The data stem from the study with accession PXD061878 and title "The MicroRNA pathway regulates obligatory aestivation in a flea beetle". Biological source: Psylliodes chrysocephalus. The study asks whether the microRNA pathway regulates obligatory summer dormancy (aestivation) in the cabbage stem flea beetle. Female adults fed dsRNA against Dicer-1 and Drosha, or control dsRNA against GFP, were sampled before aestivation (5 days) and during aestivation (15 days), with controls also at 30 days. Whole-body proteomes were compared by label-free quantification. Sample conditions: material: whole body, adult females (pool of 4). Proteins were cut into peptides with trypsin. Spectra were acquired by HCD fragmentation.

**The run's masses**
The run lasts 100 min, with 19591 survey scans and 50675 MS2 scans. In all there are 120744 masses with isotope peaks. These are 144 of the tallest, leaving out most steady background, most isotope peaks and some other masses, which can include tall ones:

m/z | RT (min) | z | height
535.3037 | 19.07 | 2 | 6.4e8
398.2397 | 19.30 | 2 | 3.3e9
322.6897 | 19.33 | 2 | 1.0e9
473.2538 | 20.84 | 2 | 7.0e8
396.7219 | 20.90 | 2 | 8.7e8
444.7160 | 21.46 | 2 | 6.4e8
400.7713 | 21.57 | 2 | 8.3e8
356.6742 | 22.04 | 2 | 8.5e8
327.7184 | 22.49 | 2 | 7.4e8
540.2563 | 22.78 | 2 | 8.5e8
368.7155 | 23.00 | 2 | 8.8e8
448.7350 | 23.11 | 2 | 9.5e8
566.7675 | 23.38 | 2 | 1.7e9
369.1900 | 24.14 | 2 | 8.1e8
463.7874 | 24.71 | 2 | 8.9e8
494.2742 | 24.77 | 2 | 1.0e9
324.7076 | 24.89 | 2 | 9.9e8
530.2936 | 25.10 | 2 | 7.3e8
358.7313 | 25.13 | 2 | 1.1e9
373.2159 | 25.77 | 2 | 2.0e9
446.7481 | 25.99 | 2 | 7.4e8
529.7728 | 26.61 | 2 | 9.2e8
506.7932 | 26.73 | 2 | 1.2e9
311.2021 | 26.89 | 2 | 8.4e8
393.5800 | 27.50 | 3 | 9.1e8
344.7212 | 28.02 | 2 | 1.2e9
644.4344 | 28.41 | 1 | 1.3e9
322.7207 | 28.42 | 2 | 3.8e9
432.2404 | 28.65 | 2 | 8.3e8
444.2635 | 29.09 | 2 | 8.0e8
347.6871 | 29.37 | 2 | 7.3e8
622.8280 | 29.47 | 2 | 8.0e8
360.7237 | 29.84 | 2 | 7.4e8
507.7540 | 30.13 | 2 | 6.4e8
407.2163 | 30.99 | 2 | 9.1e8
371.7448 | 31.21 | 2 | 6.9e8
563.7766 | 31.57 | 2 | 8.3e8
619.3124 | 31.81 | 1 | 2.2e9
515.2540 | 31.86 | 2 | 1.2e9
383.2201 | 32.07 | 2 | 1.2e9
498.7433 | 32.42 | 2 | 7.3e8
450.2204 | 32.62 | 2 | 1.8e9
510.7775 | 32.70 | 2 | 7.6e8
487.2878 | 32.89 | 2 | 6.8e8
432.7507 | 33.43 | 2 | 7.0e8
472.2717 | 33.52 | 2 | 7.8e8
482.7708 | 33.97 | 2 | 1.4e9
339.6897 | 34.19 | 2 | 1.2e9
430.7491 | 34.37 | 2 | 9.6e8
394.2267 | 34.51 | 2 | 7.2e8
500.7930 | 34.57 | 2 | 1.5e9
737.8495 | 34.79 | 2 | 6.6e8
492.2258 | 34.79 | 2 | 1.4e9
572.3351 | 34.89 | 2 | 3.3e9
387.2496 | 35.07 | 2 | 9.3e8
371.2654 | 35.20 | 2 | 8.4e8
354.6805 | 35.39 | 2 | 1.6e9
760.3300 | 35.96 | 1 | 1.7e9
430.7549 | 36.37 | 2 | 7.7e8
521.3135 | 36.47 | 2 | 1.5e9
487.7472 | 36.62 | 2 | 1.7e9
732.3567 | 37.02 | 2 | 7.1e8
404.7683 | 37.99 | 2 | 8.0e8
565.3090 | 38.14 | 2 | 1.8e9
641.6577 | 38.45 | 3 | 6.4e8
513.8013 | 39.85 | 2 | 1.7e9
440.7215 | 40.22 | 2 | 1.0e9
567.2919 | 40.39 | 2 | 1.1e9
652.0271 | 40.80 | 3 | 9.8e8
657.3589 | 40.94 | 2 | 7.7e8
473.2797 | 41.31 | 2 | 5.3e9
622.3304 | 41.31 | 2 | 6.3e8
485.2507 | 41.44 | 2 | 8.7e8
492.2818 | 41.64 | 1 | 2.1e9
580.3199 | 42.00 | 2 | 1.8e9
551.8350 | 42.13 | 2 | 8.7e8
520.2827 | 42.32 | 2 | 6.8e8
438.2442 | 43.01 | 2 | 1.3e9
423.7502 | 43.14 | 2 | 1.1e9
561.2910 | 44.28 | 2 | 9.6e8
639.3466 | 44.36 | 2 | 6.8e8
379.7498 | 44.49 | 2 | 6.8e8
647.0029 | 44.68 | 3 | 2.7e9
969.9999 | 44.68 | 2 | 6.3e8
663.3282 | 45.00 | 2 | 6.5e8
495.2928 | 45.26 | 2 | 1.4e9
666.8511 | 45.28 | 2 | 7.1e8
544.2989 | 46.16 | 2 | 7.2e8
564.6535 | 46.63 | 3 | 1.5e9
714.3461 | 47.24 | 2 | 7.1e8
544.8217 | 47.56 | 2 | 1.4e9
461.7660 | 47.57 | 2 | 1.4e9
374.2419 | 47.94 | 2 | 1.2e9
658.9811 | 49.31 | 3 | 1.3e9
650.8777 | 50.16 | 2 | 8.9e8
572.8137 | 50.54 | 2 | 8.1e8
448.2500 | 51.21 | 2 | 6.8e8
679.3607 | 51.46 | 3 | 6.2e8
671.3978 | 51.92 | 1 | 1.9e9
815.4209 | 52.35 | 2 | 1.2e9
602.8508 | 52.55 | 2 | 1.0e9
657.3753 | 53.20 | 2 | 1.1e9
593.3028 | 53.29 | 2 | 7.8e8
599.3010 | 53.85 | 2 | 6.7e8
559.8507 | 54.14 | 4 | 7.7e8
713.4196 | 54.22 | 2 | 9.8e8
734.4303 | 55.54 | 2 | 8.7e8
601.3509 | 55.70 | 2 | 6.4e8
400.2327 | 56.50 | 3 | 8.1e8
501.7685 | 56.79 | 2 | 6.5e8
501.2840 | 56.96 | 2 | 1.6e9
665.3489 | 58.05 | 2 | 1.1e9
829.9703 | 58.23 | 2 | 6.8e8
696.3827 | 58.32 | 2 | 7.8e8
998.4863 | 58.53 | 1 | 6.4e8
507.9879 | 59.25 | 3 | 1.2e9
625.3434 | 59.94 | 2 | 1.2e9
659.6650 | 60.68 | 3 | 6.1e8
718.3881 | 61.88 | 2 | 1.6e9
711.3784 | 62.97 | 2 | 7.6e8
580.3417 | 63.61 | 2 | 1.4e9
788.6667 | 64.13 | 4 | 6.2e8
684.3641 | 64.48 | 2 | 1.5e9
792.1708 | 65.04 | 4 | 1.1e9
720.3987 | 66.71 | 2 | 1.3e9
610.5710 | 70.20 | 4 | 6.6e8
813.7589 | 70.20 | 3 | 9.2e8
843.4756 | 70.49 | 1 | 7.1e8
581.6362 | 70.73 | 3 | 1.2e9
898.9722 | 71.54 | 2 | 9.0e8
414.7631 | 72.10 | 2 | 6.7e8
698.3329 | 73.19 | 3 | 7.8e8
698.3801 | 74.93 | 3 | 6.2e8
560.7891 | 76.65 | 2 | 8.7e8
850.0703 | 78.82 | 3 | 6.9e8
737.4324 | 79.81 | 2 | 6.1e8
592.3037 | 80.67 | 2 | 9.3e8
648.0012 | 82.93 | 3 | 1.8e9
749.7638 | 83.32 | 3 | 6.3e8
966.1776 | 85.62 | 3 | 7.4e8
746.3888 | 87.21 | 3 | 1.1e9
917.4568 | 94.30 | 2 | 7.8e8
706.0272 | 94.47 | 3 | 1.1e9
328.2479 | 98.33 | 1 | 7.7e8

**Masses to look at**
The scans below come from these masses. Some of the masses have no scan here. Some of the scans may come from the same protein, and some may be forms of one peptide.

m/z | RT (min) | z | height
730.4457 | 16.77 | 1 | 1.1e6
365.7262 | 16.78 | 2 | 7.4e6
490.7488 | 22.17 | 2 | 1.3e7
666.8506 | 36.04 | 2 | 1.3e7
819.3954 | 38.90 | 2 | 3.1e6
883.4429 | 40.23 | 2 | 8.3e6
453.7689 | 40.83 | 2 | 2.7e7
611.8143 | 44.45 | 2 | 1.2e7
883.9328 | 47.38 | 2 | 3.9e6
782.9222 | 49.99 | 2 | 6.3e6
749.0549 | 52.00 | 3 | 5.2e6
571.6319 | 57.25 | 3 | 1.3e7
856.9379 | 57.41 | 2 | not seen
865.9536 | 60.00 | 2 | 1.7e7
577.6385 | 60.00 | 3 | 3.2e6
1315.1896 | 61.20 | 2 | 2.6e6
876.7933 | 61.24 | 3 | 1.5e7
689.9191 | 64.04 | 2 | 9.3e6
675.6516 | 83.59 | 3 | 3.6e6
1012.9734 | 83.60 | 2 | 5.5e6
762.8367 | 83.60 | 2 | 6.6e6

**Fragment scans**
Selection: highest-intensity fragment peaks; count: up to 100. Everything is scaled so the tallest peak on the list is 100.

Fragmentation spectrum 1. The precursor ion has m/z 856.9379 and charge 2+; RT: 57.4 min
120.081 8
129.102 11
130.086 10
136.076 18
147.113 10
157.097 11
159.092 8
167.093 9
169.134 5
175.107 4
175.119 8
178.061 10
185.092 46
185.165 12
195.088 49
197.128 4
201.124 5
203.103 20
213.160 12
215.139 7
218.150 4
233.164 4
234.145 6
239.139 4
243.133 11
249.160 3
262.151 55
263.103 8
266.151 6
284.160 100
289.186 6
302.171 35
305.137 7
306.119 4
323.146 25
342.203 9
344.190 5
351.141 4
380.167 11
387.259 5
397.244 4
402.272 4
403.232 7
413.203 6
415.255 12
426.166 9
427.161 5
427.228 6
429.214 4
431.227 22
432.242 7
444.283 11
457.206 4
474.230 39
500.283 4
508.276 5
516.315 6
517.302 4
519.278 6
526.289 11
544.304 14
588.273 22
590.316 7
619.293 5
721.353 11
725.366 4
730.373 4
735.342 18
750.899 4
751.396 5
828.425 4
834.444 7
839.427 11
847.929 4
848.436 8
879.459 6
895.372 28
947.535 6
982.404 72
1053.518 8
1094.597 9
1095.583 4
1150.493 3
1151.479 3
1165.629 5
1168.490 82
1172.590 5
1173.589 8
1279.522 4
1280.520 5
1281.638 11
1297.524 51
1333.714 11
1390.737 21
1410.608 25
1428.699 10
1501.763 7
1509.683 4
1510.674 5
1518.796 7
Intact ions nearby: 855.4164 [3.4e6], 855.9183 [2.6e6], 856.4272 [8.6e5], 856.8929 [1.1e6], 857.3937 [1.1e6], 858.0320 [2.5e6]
Shortlist:
#1 GHQGPAAFLIMASGLDK, probability 90%
Source protein: Cytosol aminopeptidase domain-containing protein (PSYICH_LOCUS10985, A0A9P0D4G5)
Ion assignments: {"y1": 147.113, "y4": 432.242, "y5": 519.278, "y6": 590.316, "y7": 721.353, "y8": 834.444, "y10": 1094.597, "y11": 1165.629, "y13": 1333.714, "y14": 1390.737, "y15": 1518.796, "y16++": 828.425, "b2": 195.088, "b3": 323.146, "b4": 380.167, "b7": 619.293, "b13": 1281.638, "y1-H2O": 129.102, "y1-NH3": 130.086, "y15-NH3": 1501.763, "y15-H2O++": 750.899, "y15-NH3++": 751.396, "b3-H2O": 305.137, "b3-NH3": 306.119, "b9-H2O++": 431.227, "a2": 167.093, "prec-H2O++": 847.929, "prec-NH3++": 848.436, "internal-AAFL": 403.232, "internal-PAAFL": 500.283, "immonium F": 120.081}
Looks chimeric with: TTVLEWSC[Carbamidomethyl]FNPDSR [z=2] - y1 175.119, b2 203.103, y2 262.151, b3 302.171, b4 415.255, y4 474.230, y5 588.273, b6 730.373, y6 735.342, y7 895.372, y8 982.404, y9 1168.490, y10 1297.524, y11 1410.608, y12 1509.683

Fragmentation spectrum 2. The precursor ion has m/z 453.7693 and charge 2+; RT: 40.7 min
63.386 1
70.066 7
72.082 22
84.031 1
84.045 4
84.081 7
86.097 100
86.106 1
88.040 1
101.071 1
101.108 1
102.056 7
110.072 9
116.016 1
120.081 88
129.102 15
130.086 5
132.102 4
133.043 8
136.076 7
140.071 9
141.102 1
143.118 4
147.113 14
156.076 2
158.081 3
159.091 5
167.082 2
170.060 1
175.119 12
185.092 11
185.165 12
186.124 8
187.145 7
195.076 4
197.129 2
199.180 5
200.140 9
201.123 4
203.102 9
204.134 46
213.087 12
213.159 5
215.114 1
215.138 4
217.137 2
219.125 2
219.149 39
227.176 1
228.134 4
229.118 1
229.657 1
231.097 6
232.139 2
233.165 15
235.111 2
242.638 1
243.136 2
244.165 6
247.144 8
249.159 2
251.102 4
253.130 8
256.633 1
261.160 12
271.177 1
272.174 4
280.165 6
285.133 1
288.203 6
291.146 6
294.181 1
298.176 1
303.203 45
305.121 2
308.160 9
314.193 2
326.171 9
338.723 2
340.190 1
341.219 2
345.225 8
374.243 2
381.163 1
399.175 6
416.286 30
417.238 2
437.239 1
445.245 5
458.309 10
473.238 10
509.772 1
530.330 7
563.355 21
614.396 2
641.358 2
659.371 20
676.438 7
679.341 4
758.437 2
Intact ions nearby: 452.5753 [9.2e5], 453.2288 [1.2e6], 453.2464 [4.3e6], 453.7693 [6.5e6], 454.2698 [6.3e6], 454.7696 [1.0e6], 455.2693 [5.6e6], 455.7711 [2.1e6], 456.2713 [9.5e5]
Shortlist:
#1 ETLFIVGK, probability 99%
Source protein: Cytosol aminopeptidase domain-containing protein (PSYICH_LOCUS10985, A0A9P0D4G5)
Ion assignments: {"y1": 147.113, "y2": 204.134, "y3": 303.203, "y4": 416.286, "y5": 563.355, "y6": 676.438, "y6++": 338.723, "b2": 231.097, "y1-H2O": 129.102, "y1-NH3": 130.086, "y2-H2O": 186.124, "b2-H2O": 213.087, "b3-H2O": 326.171, "b4-H2O": 473.238, "a1": 102.056, "a2": 203.102, "internal-IV-CO": 185.165, "internal-TL-CO": 187.145, "internal-TL-H2O": 197.129, "internal-IV": 213.159, "internal-TL": 215.138, "internal-LF-CO": 233.165, "internal-LF": 261.160, "internal-LFI": 374.243, "immonium V": 72.082, "immonium E-H2O": 84.045, "immonium K-NH3": 84.081, "immonium L/I": 86.097, "immonium K": 101.108, "immonium F": 120.081}

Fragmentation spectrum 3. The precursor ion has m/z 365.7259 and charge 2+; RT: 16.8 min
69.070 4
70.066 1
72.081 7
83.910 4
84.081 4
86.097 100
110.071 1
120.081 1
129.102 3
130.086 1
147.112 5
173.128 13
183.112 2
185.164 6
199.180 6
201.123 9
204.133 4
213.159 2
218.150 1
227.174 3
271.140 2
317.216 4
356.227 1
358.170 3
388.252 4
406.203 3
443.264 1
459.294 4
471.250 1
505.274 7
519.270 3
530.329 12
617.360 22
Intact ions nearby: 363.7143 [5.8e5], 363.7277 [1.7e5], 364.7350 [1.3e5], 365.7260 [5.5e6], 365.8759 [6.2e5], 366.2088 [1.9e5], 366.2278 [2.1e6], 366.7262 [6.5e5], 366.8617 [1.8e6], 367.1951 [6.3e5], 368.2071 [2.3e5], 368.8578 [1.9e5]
Shortlist:
#1 ISAAAGIK, probability 99%
Source protein: Cytosol aminopeptidase domain-containing protein (PSYICH_LOCUS10985, A0A9P0D4G5)
Ion assignments: {"y1": 147.112, "y3": 317.216, "y4": 388.252, "y5": 459.294, "y6": 530.329, "y7": 617.360, "b2": 201.123, "b6": 471.250, "y1-H2O": 129.102, "y1-NH3": 130.086, "b2-H2O": 183.112, "a2": 173.128, "internal-AAAG": 271.140, "immonium K-NH3": 84.081, "immonium L/I": 86.097}

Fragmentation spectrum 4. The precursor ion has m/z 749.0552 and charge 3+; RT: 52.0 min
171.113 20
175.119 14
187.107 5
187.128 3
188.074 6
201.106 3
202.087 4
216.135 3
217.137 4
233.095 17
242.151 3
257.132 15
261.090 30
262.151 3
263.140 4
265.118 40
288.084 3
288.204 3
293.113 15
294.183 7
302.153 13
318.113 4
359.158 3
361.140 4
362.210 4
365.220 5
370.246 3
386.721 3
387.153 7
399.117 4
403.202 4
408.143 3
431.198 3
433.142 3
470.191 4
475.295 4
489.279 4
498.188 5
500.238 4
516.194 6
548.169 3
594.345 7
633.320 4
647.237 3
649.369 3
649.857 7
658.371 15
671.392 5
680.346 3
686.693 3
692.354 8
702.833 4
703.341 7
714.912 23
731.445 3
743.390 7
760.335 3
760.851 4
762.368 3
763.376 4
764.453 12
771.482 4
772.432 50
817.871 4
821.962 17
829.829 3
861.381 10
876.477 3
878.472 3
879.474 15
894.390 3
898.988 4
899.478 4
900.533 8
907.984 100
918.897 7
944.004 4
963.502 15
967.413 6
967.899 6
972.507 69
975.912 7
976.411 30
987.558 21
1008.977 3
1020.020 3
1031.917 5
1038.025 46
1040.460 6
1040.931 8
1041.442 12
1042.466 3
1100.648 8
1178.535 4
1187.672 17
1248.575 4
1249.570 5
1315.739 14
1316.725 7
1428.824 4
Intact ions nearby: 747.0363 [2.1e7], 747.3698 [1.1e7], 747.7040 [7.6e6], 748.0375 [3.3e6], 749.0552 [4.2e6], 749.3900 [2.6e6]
Shortlist:
#1 GIMEGDDVIQSLSKPSVQVSR, probability 99%
Source protein: Cytosol aminopeptidase domain-containing protein (PSYICH_LOCUS10985, A0A9P0D4G5)
Ion assignments: {"y1": 175.119, "y2": 262.151, "y4": 489.279, "y7": 772.432, "y7++": 386.721, "y8": 900.533, "y9": 987.558, "y10": 1100.648, "y11": 1187.672, "y11++": 594.345, "y12": 1315.739, "y12++": 658.371, "y13": 1428.824, "y13++": 714.912, "y14++": 764.453, "y15++": 821.962, "y16++": 879.474, "y17++": 907.984, "y18++": 972.507, "y19++": 1038.025, "y19+++": 692.354, "b2": 171.113, "b3": 302.153, "b4": 431.198, "y12-H2O++": 649.369, "y12-NH3++": 649.857, "y17-H2O++": 898.988, "y17-NH3++": 899.478, "y18-H2O++": 963.502, "a4": 403.202, "prec-NH3+++": 743.390, "internal-SV": 187.107, "internal-SK": 216.135, "internal-ME-CO": 233.095, "internal-IQ": 242.151, "internal-ME": 261.090, "internal-GDD": 288.084, "internal-MEG": 318.113, "internal-GDDV": 387.153, "internal-MEGD": 433.142}

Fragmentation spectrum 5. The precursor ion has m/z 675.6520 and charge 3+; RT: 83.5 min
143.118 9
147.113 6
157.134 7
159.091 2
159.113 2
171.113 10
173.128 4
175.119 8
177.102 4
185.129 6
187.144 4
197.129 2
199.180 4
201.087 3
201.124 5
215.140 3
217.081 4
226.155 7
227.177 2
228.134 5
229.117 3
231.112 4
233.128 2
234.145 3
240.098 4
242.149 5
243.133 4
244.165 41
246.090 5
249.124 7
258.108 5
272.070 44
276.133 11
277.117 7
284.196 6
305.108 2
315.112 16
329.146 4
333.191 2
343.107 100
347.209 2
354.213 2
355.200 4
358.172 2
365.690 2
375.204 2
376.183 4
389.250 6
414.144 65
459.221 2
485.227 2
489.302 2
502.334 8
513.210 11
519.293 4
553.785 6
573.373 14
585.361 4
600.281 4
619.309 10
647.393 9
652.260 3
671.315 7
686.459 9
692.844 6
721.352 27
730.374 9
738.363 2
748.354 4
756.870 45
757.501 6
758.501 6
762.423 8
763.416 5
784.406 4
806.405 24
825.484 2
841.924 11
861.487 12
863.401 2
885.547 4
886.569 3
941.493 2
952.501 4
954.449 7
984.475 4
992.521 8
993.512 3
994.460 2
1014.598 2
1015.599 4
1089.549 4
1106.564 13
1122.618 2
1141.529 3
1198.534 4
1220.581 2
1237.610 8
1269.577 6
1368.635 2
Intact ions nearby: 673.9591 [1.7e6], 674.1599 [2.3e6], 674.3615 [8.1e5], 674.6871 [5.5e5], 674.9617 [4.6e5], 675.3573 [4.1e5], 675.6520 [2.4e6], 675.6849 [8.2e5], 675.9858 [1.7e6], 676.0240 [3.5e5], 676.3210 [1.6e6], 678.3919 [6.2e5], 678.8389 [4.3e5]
Shortlist:
#1 C[Pyro-carbamidomethyl]GAAAVAGFMNMVDKFQPK, probability 70%
Source protein: Cytosol aminopeptidase domain-containing protein (PSYICH_LOCUS10985, A0A9P0D4G5), if the peptide is right
Ion assignments: {"y1": 147.113, "y2": 244.165, "y4": 519.293, "y5": 647.393, "y7": 861.487, "y8": 992.521, "y9": 1106.564, "y9++": 553.785, "y10": 1237.610, "y10++": 619.309, "y11++": 692.844, "y12++": 721.352, "y13++": 756.870, "y14++": 806.405, "y15++": 841.924, "b3": 272.070, "b4": 343.107, "b5": 414.144, "b6": 513.210, "y2-H2O": 226.155, "y3-H2O": 354.213, "y3-NH3": 355.200, "y9-NH3": 1089.549, "y10-NH3": 1220.581, "y13-NH3++": 748.354, "a4": 315.112, "internal-AV-CO": 143.118, "internal-AV": 171.113, "internal-VAG": 228.134, "internal-AAV": 242.149, "internal-MN": 246.090, "internal-FQ": 276.133, "internal-VAGF": 375.204}

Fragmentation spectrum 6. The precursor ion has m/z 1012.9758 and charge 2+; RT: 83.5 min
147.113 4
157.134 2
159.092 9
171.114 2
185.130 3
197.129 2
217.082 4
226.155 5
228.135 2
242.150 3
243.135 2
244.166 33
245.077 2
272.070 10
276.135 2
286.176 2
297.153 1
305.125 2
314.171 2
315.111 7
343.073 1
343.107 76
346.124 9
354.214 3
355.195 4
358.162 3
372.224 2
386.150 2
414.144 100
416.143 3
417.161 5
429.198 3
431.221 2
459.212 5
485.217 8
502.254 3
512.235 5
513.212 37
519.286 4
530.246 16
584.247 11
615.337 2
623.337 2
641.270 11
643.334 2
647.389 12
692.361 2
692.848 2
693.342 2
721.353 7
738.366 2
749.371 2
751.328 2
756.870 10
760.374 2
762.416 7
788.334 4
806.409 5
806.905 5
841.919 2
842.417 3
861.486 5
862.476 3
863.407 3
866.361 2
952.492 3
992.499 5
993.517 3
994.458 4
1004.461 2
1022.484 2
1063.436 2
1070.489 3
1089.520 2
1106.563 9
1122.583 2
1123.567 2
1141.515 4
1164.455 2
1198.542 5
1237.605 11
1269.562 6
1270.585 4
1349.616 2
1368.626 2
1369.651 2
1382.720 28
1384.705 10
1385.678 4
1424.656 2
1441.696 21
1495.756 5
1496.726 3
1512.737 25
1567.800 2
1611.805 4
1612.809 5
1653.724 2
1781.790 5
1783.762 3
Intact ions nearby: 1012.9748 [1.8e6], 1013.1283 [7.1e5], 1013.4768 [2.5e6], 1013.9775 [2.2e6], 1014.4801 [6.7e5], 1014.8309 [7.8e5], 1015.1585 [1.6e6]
Shortlist:
#1 C[Pyro-carbamidomethyl]GAAAVAGFMNMVDKFQPK, probability 70%
Source protein: Cytosol aminopeptidase domain-containing protein (PSYICH_LOCUS10985, A0A9P0D4G5), if the peptide is right
Ion assignments: {"y1": 147.113, "y2": 244.166, "y3": 372.224, "y4": 519.286, "y5": 647.389, "y6": 762.416, "y7": 861.486, "y9": 1106.563, "y10": 1237.605, "y11++": 692.848, "y12": 1441.696, "y12++": 721.353, "y13": 1512.737, "y13++": 756.870, "y14": 1611.805, "y14++": 806.409, "y15++": 841.919, "b3": 272.070, "b4": 343.107, "b5": 414.144, "b6": 513.212, "b7": 584.247, "b8": 641.270, "b9": 788.334, "b12": 1164.455, "b16": 1653.724, "b17": 1781.790, "y2-H2O": 226.155, "y3-H2O": 354.214, "y3-NH3": 355.195, "y12-NH3": 1424.656, "a4": 315.111, "a5": 386.150, "a6": 485.217, "prec-NH3++": 1004.461, "internal-AV": 171.114, "internal-VAG": 228.135, "internal-AAV": 242.150, "internal-FQ": 276.135, "y14++ iso1": 806.905, "y15++ iso1": 842.417, "y14 iso1": 1612.809}

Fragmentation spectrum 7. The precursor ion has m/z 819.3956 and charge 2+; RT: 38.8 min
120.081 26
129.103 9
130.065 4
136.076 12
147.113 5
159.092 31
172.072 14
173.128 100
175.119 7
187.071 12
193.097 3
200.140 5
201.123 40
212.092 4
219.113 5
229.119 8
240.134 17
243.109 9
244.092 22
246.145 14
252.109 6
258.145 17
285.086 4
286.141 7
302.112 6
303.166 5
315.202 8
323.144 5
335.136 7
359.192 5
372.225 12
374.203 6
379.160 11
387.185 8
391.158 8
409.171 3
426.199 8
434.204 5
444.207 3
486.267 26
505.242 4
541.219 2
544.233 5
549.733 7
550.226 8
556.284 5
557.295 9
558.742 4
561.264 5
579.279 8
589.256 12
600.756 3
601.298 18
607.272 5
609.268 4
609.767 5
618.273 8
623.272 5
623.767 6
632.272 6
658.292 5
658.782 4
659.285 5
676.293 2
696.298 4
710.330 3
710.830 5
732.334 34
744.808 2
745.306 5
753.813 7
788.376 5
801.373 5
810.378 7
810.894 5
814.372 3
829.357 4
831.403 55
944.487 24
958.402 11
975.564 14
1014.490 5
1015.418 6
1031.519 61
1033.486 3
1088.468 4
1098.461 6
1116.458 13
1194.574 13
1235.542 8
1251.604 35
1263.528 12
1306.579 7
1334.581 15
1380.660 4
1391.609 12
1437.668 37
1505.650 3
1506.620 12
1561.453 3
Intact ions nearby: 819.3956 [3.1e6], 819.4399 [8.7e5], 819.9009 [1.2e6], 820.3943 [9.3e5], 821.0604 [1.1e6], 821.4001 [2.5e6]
Shortlist:
#1 TVGEGYSIVMDNGPAK, probability 99%
Source protein: Cytosol aminopeptidase domain-containing protein (PSYICH_LOCUS10985, A0A9P0D4G5)
Ion assignments: {"y1": 147.113, "y3": 315.202, "y4": 372.225, "y5": 486.267, "y6": 601.298, "y7": 732.334, "y8": 831.403, "y9": 944.487, "y10": 1031.519, "y11": 1194.574, "y12": 1251.604, "y14": 1437.668, "b2": 201.123, "b3": 258.145, "b4": 387.185, "b5": 444.207, "b6": 607.272, "y1-H2O": 129.103, "y2-H2O": 200.140, "y8-NH3": 814.372, "y10-NH3": 1014.490, "y14-H2O++": 710.330, "y14-NH3++": 710.830, "b3-H2O": 240.134, "b5-H2O": 426.199, "b6-H2O": 589.256, "b7-H2O": 676.293, "a2": 173.128, "a4": 359.192, "a6": 579.279, "internal-NG": 172.072, "internal-GE": 187.071, "internal-GEG": 244.092, "internal-VGE": 286.141, "immonium Y": 136.076}
Looks chimeric with: WDNQREEGTFAGNI [z=2] - y2 246.145, b2 302.112, y3 303.166, y4 374.203, b6 829.357, b7 958.402, b8 1015.418, b11 1334.581

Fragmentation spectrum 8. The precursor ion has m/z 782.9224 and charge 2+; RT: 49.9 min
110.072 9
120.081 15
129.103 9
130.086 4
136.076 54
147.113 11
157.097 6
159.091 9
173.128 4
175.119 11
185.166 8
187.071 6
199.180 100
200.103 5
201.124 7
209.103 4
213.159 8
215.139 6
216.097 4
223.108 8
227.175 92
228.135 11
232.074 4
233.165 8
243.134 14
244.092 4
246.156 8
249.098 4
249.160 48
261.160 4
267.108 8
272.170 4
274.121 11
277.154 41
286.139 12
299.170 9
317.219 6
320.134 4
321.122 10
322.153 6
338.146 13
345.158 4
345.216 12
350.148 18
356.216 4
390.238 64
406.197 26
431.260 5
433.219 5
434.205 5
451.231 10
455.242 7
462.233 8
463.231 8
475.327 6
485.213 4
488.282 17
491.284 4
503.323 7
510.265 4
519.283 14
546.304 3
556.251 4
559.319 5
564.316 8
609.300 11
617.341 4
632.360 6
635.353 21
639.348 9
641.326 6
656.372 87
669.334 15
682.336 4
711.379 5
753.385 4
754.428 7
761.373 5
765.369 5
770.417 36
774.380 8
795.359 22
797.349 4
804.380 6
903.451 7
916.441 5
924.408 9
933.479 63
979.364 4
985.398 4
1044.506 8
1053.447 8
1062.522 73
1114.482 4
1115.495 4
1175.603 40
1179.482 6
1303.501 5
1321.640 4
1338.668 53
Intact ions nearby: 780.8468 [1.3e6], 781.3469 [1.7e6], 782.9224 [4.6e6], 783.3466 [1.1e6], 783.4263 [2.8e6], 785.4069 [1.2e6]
Shortlist:
#1 IIYLEYNPAGNGIK, probability 99%
Source protein: Cytosol aminopeptidase domain-containing protein (PSYICH_LOCUS10985, A0A9P0D4G5)
Ion assignments: {"y1": 147.113, "y3": 317.219, "y4": 431.260, "y5": 488.282, "y6": 559.319, "y7": 656.372, "y8": 770.417, "y9": 933.479, "y10": 1062.522, "y11": 1175.603, "y12": 1338.668, "b2": 227.175, "b3": 390.238, "b4": 503.323, "b5": 632.360, "y1-H2O": 129.103, "y1-NH3": 130.086, "y7-NH3": 639.348, "y8-NH3": 753.385, "y10-H2O": 1044.506, "y12-NH3": 1321.640, "a2": 199.180, "a4": 475.327, "internal-LE-CO": 215.139, "internal-LE": 243.134, "internal-IY-CO": 249.160, "internal-IY": 277.154, "internal-YLE": 406.197, "internal-PAGNGI": 510.265, "internal-IYLE": 519.283, "immonium Y": 136.076}

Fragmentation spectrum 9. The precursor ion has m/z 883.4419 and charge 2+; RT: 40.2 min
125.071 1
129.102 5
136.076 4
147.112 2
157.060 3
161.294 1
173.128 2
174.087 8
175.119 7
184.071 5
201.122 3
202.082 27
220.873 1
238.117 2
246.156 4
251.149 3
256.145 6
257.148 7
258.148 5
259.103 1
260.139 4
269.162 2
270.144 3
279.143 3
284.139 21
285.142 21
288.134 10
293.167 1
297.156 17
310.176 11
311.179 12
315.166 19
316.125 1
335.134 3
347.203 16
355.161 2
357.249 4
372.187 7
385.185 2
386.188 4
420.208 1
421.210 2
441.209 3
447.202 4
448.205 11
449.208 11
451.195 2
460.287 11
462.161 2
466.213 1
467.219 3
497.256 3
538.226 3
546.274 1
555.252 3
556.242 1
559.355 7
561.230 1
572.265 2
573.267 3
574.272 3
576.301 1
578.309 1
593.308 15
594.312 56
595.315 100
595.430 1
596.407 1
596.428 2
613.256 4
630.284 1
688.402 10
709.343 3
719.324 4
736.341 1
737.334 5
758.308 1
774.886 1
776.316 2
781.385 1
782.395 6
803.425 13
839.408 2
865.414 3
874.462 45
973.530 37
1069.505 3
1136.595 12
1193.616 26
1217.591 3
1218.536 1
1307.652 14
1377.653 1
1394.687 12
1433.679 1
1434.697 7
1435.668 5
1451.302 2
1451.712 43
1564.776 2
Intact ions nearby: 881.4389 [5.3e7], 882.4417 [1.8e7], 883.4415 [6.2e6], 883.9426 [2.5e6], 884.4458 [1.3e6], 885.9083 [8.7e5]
Shortlist:
#1 NSIGSNGYVADEVITAR, probability 99%
Source protein: Cytosol aminopeptidase domain-containing protein (PSYICH_LOCUS10985, A0A9P0D4G5)
Ion assignments: {"y1": 175.119, "y2": 246.156, "y3": 347.203, "y4": 460.287, "y5": 559.355, "y6": 688.402, "y7": 803.425, "y8": 874.462, "y9": 973.530, "y10": 1136.595, "y11": 1193.616, "y12": 1307.652, "y13": 1394.687, "y14": 1451.712, "b2": 202.082, "b3": 315.166, "b4": 372.187, "b6": 573.267, "b7": 630.284, "y13-NH3": 1377.653, "y14-NH3": 1434.697, "b2-H2O": 184.071, "b3-H2O": 297.156, "b4-NH3": 355.161, "b5-H2O": 441.209, "b6-H2O": 555.252, "b7-NH3": 613.256, "b8-NH3": 776.316, "a2": 174.087, "internal-SI-CO": 173.128, "internal-SI": 201.122, "internal-GSN": 259.103, "internal-GSNG": 316.125, "internal-NGY": 335.134, "immonium Y": 136.076}

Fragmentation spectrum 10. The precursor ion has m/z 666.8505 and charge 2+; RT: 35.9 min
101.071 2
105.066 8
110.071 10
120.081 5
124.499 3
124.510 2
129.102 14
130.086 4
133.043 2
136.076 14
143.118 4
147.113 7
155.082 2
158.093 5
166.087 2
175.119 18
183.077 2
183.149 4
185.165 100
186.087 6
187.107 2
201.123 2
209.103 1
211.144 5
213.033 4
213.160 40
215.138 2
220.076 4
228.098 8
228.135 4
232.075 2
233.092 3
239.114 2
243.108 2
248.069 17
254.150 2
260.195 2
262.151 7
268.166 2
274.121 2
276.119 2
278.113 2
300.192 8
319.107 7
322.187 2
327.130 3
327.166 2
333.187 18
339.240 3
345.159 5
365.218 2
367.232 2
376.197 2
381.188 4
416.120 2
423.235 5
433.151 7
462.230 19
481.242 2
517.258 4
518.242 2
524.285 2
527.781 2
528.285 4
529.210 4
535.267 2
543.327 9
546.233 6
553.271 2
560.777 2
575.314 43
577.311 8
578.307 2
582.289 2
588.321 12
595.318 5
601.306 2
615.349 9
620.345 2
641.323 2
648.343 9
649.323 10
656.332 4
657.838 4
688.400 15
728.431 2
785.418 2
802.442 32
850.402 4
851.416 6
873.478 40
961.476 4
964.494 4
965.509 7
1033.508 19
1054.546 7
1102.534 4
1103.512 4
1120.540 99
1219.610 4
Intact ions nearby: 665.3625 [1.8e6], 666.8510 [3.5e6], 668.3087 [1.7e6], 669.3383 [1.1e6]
Shortlist:
#1 LVSC[Carbamidomethyl]ANILEASR, probability 99%
Source protein: Cytosol aminopeptidase domain-containing protein (PSYICH_LOCUS10985, A0A9P0D4G5)
Ion assignments: {"y1": 175.119, "y2": 262.151, "y3": 333.187, "y4": 462.230, "y5": 575.314, "y6": 688.400, "y7": 802.442, "y8": 873.478, "y9": 1033.508, "y9++": 517.258, "y10": 1120.540, "y10++": 560.777, "y11": 1219.610, "b2": 213.160, "b3": 300.192, "y1-NH3": 158.093, "y7-NH3": 785.418, "y10-H2O": 1102.534, "y10-NH3": 1103.512, "y11-H2O++": 601.306, "a2": 185.165, "internal-AN": 186.087, "internal-VS": 187.107, "internal-SC[Carbamidomethyl]-CO": 220.076, "internal-NI": 228.135, "internal-C[Carbamidomethyl]A": 232.075, "internal-SC[Carbamidomethyl]": 248.069, "internal-SC[Carbamidomethyl]A": 319.107, "internal-SC[Carbamidomethyl]AN": 433.151, "immonium C(cam)": 133.043}

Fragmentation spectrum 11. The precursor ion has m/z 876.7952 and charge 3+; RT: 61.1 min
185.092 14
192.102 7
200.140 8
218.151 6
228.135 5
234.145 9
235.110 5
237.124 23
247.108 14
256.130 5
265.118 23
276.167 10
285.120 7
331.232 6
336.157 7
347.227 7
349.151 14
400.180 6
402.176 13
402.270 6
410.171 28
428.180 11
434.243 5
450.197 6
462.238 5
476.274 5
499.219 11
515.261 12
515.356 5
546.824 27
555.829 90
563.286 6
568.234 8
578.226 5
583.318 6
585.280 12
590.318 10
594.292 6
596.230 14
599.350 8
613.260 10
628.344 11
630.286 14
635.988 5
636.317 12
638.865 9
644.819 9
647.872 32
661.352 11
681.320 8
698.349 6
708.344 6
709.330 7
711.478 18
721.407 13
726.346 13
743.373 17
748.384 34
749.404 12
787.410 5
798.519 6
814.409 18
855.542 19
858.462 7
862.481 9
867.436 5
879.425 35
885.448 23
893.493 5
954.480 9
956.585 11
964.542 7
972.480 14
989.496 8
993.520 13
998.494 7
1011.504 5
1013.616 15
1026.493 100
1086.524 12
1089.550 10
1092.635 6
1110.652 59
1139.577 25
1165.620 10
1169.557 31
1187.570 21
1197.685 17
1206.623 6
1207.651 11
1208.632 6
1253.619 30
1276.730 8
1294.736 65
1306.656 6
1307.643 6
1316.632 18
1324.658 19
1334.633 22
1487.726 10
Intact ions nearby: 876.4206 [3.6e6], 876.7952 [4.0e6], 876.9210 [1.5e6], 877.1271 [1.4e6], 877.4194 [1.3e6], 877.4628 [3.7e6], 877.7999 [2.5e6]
Shortlist:
#1 YTHIDIAASGGTFPSPGTGSPVLALAK, probability 99%
Source protein: Cytosol aminopeptidase domain-containing protein (PSYICH_LOCUS10985, A0A9P0D4G5)
Ion assignments: {"y2": 218.151, "y3": 331.232, "y4": 402.270, "y5": 515.356, "y7": 711.478, "y8": 798.519, "y10": 956.585, "y12": 1110.652, "y12++": 555.829, "y13": 1197.685, "y13++": 599.350, "y14": 1294.736, "y14++": 647.872, "y15++": 721.407, "b2": 265.118, "b3": 402.176, "b4": 515.261, "b5": 630.286, "b6": 743.373, "b7": 814.409, "b8": 885.448, "b9": 972.480, "b11": 1086.524, "b12": 1187.570, "b12++": 594.292, "b13": 1334.633, "y2-H2O": 200.140, "y12-H2O": 1092.635, "y12-H2O++": 546.824, "y14-H2O": 1276.730, "y14-H2O++": 638.865, "b2-H2O": 247.108, "b8-H2O": 867.436, "b9-H2O": 954.480, "b12-H2O": 1169.557, "b12-H2O++": 585.280, "b13-H2O": 1316.632, "a2": 237.124, "internal-PS": 185.092, "internal-PGT": 256.130, "internal-PGTGS": 400.180}

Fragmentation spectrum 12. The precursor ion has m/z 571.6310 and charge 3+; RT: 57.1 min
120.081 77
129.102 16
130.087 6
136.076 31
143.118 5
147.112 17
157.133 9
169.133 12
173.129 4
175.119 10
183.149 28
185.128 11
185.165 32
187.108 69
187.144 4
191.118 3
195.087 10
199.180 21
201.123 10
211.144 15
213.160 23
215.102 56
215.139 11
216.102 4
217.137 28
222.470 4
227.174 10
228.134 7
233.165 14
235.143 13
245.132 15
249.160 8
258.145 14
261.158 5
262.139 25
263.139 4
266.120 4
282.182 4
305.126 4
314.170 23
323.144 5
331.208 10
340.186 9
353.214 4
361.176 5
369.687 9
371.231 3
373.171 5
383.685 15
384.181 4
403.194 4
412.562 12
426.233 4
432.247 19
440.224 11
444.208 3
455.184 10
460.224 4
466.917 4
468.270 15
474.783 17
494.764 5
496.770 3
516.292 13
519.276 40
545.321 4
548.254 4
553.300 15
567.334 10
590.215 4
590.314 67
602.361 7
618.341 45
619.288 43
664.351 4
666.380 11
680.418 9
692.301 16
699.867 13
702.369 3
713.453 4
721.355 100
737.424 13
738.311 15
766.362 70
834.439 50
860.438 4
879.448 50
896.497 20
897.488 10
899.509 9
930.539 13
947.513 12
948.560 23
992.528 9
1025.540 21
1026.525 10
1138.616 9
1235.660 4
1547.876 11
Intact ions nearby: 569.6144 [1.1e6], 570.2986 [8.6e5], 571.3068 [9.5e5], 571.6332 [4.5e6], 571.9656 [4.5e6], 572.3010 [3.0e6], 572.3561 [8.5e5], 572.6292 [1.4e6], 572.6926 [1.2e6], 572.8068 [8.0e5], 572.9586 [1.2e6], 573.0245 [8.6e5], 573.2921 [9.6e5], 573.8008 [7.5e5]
The same neutral mass as scan 1, in a different charge state and at about the same time. The peaks in common include scan 1's b3, b7, y1, y4, y5, y6, y7 and y8.
Shortlist:
#1 GHQGPAAFLIMASGLDK, probability 99%
Source protein: Cytosol aminopeptidase domain-containing protein (PSYICH_LOCUS10985, A0A9P0D4G5)
Ion assignments: {"y1": 147.112, "y2": 262.139, "y4": 432.247, "y5": 519.276, "y6": 590.314, "y7": 721.355, "y7++": 361.176, "y8": 834.439, "y9": 947.513, "b2": 195.087, "b3": 323.144, "b6": 548.254, "b7": 619.288, "b8": 766.362, "b8++": 383.685, "b9": 879.448, "b9++": 440.224, "b10": 992.528, "b10++": 496.770, "y1-H2O": 129.102, "y1-NH3": 130.087, "b6-NH3++": 266.120, "internal-SGL": 258.145, "internal-SGLD": 373.171, "immonium F": 120.081}
Looks chimeric with: DVVYPLESELVHGVR [z=3] - y1 175.119, b2 215.102, b3 314.170, y3 331.208, y4 468.270, y5 567.334, y6 680.418, y8 896.497, y9 1025.540, y10 1138.616

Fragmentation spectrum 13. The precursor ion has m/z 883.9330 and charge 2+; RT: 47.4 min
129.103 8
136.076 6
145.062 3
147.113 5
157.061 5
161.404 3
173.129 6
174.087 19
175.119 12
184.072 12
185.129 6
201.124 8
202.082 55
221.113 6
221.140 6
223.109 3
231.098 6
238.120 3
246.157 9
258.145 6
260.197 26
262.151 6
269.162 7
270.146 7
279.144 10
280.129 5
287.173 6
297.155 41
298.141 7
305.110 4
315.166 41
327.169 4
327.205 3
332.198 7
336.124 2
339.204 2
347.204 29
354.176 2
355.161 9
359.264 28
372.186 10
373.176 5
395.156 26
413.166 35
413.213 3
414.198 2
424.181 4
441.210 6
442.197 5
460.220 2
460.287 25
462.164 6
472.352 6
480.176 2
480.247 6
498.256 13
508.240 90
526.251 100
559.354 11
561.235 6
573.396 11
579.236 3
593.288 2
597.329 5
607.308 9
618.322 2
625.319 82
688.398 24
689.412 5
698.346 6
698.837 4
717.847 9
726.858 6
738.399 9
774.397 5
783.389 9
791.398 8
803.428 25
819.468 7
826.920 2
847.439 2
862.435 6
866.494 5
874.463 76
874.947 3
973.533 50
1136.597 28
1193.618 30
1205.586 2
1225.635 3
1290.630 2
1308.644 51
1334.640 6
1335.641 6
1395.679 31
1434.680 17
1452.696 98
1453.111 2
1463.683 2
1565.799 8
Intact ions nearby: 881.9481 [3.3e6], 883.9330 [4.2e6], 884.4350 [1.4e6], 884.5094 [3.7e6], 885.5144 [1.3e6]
Compared with scan 9, the neutral mass is about 0.98 Da heavier. Recurring here: that scan's y4, y5, y6, y7, y8, y9, y10 and y11. Moved by the same mass: scan 9's y12 to 1308.644, y13 to 1395.679, y14 to 1452.696.
Shortlist:
#1 NSIGSN[Deamidated]GYVADEVITAR, probability 99%
Source protein: Cytosol aminopeptidase domain-containing protein (PSYICH_LOCUS10985, A0A9P0D4G5)
Ion assignments: {"y1": 175.119, "y2": 246.157, "y3": 347.204, "y4": 460.287, "y5": 559.354, "y6": 688.398, "y7": 803.428, "y8": 874.463, "y9": 973.533, "y10": 1136.597, "y11": 1193.618, "y12": 1308.644, "y13": 1395.679, "y13++": 698.346, "y14": 1452.696, "y14++": 726.858, "y15": 1565.799, "y15++": 783.389, "y16++": 826.920, "b2": 202.082, "b3": 315.166, "b4": 372.186, "y12-H2O": 1290.630, "y14-H2O": 1434.680, "y14-H2O++": 717.847, "y15-H2O++": 774.397, "b2-H2O": 184.072, "b3-H2O": 297.155, "b3-NH3": 298.141, "b4-H2O": 354.176, "b4-NH3": 355.161, "b5-H2O": 441.210, "b5-NH3": 442.197, "a2": 174.087, "a3": 287.173, "internal-GS": 145.062, "internal-SI-CO": 173.129, "internal-SI": 201.124, "internal-SIG": 258.145, "immonium Y": 136.076}

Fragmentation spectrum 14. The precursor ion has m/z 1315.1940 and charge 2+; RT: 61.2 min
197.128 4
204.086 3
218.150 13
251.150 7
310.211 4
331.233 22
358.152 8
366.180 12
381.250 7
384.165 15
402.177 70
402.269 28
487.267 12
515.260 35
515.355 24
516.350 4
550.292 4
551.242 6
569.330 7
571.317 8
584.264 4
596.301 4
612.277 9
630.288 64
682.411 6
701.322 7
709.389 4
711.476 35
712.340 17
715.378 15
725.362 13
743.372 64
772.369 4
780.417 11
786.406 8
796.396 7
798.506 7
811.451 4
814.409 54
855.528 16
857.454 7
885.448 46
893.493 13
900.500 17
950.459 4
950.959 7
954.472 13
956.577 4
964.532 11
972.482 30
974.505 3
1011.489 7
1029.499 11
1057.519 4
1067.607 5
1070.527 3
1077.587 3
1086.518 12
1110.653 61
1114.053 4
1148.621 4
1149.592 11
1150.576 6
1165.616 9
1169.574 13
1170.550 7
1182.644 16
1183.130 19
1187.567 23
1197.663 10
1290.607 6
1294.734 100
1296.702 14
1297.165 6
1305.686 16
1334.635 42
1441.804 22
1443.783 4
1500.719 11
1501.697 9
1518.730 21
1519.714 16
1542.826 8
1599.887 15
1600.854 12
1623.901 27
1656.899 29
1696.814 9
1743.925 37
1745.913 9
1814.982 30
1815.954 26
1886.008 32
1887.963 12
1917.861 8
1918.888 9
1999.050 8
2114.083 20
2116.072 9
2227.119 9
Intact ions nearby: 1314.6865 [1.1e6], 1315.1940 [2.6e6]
Shortlist:
#1 YTHIDIAASGGTFPSPGTGSPVLALAK as its M+1 isotope, probability 99%
Source protein: Cytosol aminopeptidase domain-containing protein (PSYICH_LOCUS10985, A0A9P0D4G5)
Ion assignments: {"y2": 218.150, "y3": 331.233, "y4": 402.269, "y5": 515.355, "y7": 711.476, "y8": 798.506, "y9": 855.528, "y10": 956.577, "y12": 1110.653, "y14": 1294.734, "y15": 1441.804, "y17": 1599.887, "y18": 1656.899, "y19": 1743.925, "y20": 1814.982, "y21": 1886.008, "y25++": 1182.644, "b3": 402.177, "b4": 515.260, "b5": 630.288, "b6": 743.372, "b7": 814.409, "b8": 885.448, "b9": 972.482, "b10": 1029.499, "b11": 1086.518, "b12": 1187.567, "b13": 1334.635, "b15": 1518.730, "b22++": 1057.519, "b23": 2227.119, "b23++": 1114.053, "b3-H2O": 384.165, "b5-H2O": 612.277, "b6-H2O": 725.362, "b7-H2O": 796.396, "b9-H2O": 954.472, "b10-H2O": 1011.489, "b15-H2O": 1500.719, "b20-H2O++": 950.459, "a4": 487.267, "a6": 715.378, "a8": 857.454, "prec-H2O++": 1305.686, "internal-PV": 197.128, "internal-HI": 251.150, "internal-PVL": 310.211, "internal-HID": 366.180, "internal-PVLA": 381.250, "b20-H2O++ iso1": 950.959}

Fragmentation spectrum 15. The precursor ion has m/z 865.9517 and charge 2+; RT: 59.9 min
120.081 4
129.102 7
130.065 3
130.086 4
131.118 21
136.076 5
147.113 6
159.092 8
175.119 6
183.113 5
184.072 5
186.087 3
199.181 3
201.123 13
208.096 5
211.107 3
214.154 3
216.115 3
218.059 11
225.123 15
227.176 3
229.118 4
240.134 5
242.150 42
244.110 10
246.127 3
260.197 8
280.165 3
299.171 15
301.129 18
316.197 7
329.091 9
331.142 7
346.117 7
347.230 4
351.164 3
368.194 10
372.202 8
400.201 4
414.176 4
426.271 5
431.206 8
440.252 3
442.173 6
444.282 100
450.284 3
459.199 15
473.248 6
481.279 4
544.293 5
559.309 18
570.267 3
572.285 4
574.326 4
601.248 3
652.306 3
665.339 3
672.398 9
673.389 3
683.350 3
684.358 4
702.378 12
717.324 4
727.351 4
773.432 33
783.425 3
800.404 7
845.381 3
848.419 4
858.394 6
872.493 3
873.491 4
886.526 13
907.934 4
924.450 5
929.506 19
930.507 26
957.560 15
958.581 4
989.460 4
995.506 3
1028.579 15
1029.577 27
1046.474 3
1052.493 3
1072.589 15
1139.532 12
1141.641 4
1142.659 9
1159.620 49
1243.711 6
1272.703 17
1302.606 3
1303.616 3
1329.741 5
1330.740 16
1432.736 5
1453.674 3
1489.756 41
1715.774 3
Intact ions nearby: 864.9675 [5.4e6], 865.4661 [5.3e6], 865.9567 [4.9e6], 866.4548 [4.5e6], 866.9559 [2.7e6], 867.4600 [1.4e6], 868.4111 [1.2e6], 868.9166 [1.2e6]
Shortlist:
#1 LQGC[Carbamidomethyl]ISDALTLDPSLK, probability 99%
Source protein: Cytosol aminopeptidase domain-containing protein (PSYICH_LOCUS10985, A0A9P0D4G5)
Ion assignments: {"y1": 147.113, "y2": 260.197, "y3": 347.230, "y4": 444.282, "y5": 559.309, "y6": 672.398, "y8": 886.526, "y9": 957.560, "y10": 1072.589, "y11": 1159.620, "y12": 1272.703, "y13": 1432.736, "y14": 1489.756, "b2": 242.150, "b3": 299.171, "b4": 459.199, "b5": 572.285, "b8": 845.381, "y1-H2O": 129.102, "y1-NH3": 130.086, "y4-H2O": 426.271, "y15-H2O++": 800.404, "b2-NH3": 225.123, "b4-NH3": 442.173, "a2": 214.154, "a4": 431.206, "a5": 544.293, "internal-IS-H2O": 183.113, "internal-QG": 186.087, "internal-IS": 201.123, "internal-GC[Carbamidomethyl]": 218.059, "internal-LD": 229.118, "internal-GC[Carbamidomethyl]I": 331.142, "internal-QGC[Carbamidomethyl]": 346.117}

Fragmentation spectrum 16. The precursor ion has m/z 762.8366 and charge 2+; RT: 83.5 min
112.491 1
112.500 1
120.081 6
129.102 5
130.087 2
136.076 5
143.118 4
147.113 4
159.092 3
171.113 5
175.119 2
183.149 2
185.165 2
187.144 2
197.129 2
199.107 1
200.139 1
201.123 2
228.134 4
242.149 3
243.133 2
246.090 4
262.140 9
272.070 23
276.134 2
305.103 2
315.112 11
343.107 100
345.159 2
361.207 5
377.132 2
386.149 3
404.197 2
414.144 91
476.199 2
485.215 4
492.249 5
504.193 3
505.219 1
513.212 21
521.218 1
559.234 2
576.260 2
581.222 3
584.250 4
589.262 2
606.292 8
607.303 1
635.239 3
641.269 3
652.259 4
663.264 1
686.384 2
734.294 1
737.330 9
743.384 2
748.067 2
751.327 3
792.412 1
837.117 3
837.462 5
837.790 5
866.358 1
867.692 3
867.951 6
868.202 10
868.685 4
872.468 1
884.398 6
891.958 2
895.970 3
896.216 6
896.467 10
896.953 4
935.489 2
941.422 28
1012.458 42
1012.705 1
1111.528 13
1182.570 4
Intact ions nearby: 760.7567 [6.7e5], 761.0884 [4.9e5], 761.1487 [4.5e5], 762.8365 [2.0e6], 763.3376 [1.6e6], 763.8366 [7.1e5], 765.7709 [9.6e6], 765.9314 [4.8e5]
Shortlist:
#1 C[Pyro-carbamidomethyl]GAAAVAGFMNMVDK, probability 70%
Source protein: Cytosol aminopeptidase domain-containing protein (PSYICH_LOCUS10985, A0A9P0D4G5), if the peptide is right
Ion assignments: {"y1": 147.113, "y2": 262.140, "y3": 361.207, "y4": 492.249, "y5": 606.292, "y6": 737.330, "y7": 884.398, "y8": 941.422, "y9": 1012.458, "y10": 1111.528, "y11": 1182.570, "b3": 272.070, "b4": 343.107, "b5": 414.144, "b6": 513.212, "b7": 584.250, "b8": 641.269, "y1-H2O": 129.102, "y1-NH3": 130.087, "y5-NH3": 589.262, "a4": 315.112, "a5": 386.149, "a6": 485.215, "internal-AV-CO": 143.118, "internal-AV": 171.113, "internal-VAG": 228.134, "internal-AAV": 242.149, "internal-MN": 246.090, "internal-AGF": 276.134, "internal-NMV": 345.159, "internal-MNM": 377.132, "internal-MNMV": 476.199, "immonium F": 120.081}

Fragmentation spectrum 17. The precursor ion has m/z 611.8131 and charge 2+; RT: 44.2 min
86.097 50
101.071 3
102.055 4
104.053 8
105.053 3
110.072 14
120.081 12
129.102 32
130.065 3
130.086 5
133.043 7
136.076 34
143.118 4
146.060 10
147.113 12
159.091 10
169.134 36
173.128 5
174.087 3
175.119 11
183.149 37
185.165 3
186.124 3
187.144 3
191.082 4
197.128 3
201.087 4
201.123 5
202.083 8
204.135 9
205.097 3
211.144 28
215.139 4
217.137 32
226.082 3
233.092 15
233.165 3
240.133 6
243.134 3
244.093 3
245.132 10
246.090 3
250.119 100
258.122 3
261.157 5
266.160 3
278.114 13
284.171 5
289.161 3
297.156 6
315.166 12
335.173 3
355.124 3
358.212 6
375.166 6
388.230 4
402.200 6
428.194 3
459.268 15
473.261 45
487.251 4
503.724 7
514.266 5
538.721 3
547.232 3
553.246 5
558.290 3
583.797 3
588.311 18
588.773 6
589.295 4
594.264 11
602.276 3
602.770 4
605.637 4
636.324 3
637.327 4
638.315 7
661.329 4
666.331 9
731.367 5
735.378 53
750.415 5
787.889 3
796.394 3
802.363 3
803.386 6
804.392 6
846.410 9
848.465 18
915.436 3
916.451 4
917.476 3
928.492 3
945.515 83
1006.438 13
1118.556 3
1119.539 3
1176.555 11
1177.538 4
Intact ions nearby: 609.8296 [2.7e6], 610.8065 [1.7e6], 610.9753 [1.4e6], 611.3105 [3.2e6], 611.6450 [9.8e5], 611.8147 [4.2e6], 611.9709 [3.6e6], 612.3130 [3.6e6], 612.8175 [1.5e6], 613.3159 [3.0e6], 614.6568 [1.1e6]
Shortlist:
#1 NYPLFEAVNR, probability 99%
Source protein: Cytosol aminopeptidase domain-containing protein (PSYICH_LOCUS10985, A0A9P0D4G5)
Ion assignments: {"y1": 175.119, "y2": 289.161, "y3": 388.230, "y4": 459.268, "y5": 588.311, "y6": 735.378, "y7": 848.465, "y8": 945.515, "y8++": 473.261, "b2": 278.114, "b3": 375.166, "y8-NH3": 928.492, "b8-H2O": 916.451, "a2": 250.119, "internal-PL-CO": 183.149, "internal-EA": 201.087, "internal-PL": 211.144, "internal-PLF": 358.212, "internal-PLFEA": 558.290, "immonium L/I": 86.097, "immonium E": 102.055, "immonium F": 120.081, "immonium Y": 136.076}

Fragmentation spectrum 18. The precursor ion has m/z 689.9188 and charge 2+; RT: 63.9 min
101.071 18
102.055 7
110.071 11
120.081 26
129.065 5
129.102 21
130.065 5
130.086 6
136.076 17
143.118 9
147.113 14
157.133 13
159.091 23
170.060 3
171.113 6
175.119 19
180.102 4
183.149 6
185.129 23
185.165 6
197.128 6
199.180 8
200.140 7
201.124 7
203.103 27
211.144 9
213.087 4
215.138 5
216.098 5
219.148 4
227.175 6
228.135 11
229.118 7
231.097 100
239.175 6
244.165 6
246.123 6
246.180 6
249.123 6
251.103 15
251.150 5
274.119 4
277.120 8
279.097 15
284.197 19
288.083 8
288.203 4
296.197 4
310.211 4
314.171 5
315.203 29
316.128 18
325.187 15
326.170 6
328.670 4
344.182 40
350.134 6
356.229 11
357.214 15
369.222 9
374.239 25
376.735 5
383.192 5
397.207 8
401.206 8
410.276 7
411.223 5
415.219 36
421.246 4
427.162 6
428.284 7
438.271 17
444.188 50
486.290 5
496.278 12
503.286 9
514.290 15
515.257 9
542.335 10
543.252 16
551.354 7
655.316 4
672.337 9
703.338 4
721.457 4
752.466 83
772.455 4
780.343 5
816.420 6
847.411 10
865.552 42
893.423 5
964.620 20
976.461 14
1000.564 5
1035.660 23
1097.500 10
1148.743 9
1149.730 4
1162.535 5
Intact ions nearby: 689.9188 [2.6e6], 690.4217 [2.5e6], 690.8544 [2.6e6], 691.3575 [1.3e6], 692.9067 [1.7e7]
Shortlist:
#1 TEIAVLPINLPAK, probability 99%
Source protein: Cytosol aminopeptidase domain-containing protein (PSYICH_LOCUS10985, A0A9P0D4G5)
Ion assignments: {"y1": 147.113, "y3": 315.203, "y4": 428.284, "y5": 542.335, "y7": 752.466, "y7++": 376.735, "y8": 865.552, "y9": 964.620, "y10": 1035.660, "y11": 1148.743, "b2": 231.097, "b3": 344.182, "b4": 415.219, "b5": 514.290, "y1-H2O": 129.102, "y1-NH3": 130.086, "y2-H2O": 200.140, "y2-NH3": 201.124, "y4-H2O": 410.276, "b2-H2O": 213.087, "b3-H2O": 326.170, "b4-H2O": 397.207, "b5-H2O": 496.278, "a2": 203.103, "a5": 486.290, "internal-AV-CO": 143.118, "internal-IA-CO": 157.133, "internal-AV": 171.113, "internal-LP-CO": 183.149, "internal-IA": 185.129, "internal-LP": 211.144, "internal-IN": 228.135, "internal-IAV": 284.197, "internal-VLP": 310.211, "internal-EIA": 314.171, "internal-PIN": 325.187, "internal-LPIN": 438.271, "immonium E": 102.055}

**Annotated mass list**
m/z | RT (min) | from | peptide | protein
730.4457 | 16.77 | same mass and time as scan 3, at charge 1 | ISAAAGIK | Cytosol aminopeptidase domain-containing protein (A0A9P0D4G5)
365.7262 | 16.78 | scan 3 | ISAAAGIK | Cytosol aminopeptidase domain-containing protein (A0A9P0D4G5)
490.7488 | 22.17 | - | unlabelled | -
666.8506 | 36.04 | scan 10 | LVSC[Carbamidomethyl]ANILEASR | Cytosol aminopeptidase domain-containing protein (A0A9P0D4G5)
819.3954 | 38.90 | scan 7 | TVGEGYSIVMDNGPAK | Cytosol aminopeptidase domain-containing protein (A0A9P0D4G5)
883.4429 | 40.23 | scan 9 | NSIGSNGYVADEVITAR | Cytosol aminopeptidase domain-containing protein (A0A9P0D4G5)
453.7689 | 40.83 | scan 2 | ETLFIVGK | Cytosol aminopeptidase domain-containing protein (A0A9P0D4G5)
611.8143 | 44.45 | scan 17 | NYPLFEAVNR | Cytosol aminopeptidase domain-containing protein (A0A9P0D4G5)
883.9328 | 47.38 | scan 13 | NSIGSN[Deamidated]GYVADEVITAR | Cytosol aminopeptidase domain-containing protein (A0A9P0D4G5)
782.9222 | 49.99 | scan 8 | IIYLEYNPAGNGIK | Cytosol aminopeptidase domain-containing protein (A0A9P0D4G5)
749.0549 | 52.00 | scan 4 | GIMEGDDVIQSLSKPSVQVSR | Cytosol aminopeptidase domain-containing protein (A0A9P0D4G5)
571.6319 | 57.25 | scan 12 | GHQGPAAFLIMASGLDK | Cytosol aminopeptidase domain-containing protein (A0A9P0D4G5)
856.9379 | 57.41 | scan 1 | GHQGPAAFLIMASGLDK | Cytosol aminopeptidase domain-containing protein (A0A9P0D4G5)
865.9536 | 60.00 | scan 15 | LQGC[Carbamidomethyl]ISDALTLDPSLK | Cytosol aminopeptidase domain-containing protein (A0A9P0D4G5)
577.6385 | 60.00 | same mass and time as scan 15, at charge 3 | LQGC[Carbamidomethyl]ISDALTLDPSLK | Cytosol aminopeptidase domain-containing protein (A0A9P0D4G5)
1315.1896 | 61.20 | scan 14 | YTHIDIAASGGTFPSPGTGSPVLALAK as its M+1 isotope | Cytosol aminopeptidase domain-containing protein (A0A9P0D4G5)
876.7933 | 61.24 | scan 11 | YTHIDIAASGGTFPSPGTGSPVLALAK | Cytosol aminopeptidase domain-containing protein (A0A9P0D4G5)
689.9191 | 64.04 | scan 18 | TEIAVLPINLPAK | Cytosol aminopeptidase domain-containing protein (A0A9P0D4G5)
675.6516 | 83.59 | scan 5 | C[Pyro-carbamidomethyl]GAAAVAGFMNMVDKFQPK (uncertain) | Cytosol aminopeptidase domain-containing protein (A0A9P0D4G5), if the peptide is right
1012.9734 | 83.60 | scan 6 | C[Pyro-carbamidomethyl]GAAAVAGFMNMVDKFQPK (uncertain) | Cytosol aminopeptidase domain-containing protein (A0A9P0D4G5), if the peptide is right
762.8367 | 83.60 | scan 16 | C[Pyro-carbamidomethyl]GAAAVAGFMNMVDK (uncertain) | Cytosol aminopeptidase domain-containing protein (A0A9P0D4G5), if the peptide is right

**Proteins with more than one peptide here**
- Scans 1, 2, 3, 4, 7, 8, 9, 10, 11, 12, 13, 14, 15, 17 and 18: 12 peptides of Cytosol aminopeptidase domain-containing protein (PSYICH_LOCUS10985, A0A9P0D4G5). These scans cover residues 110-138, 160-167, 235-246, 292-301, 313-334, 390-406, 456-471, 505-542 and 553-579 of its 583 residues. Scans 5, 6 and 16 may belong here too.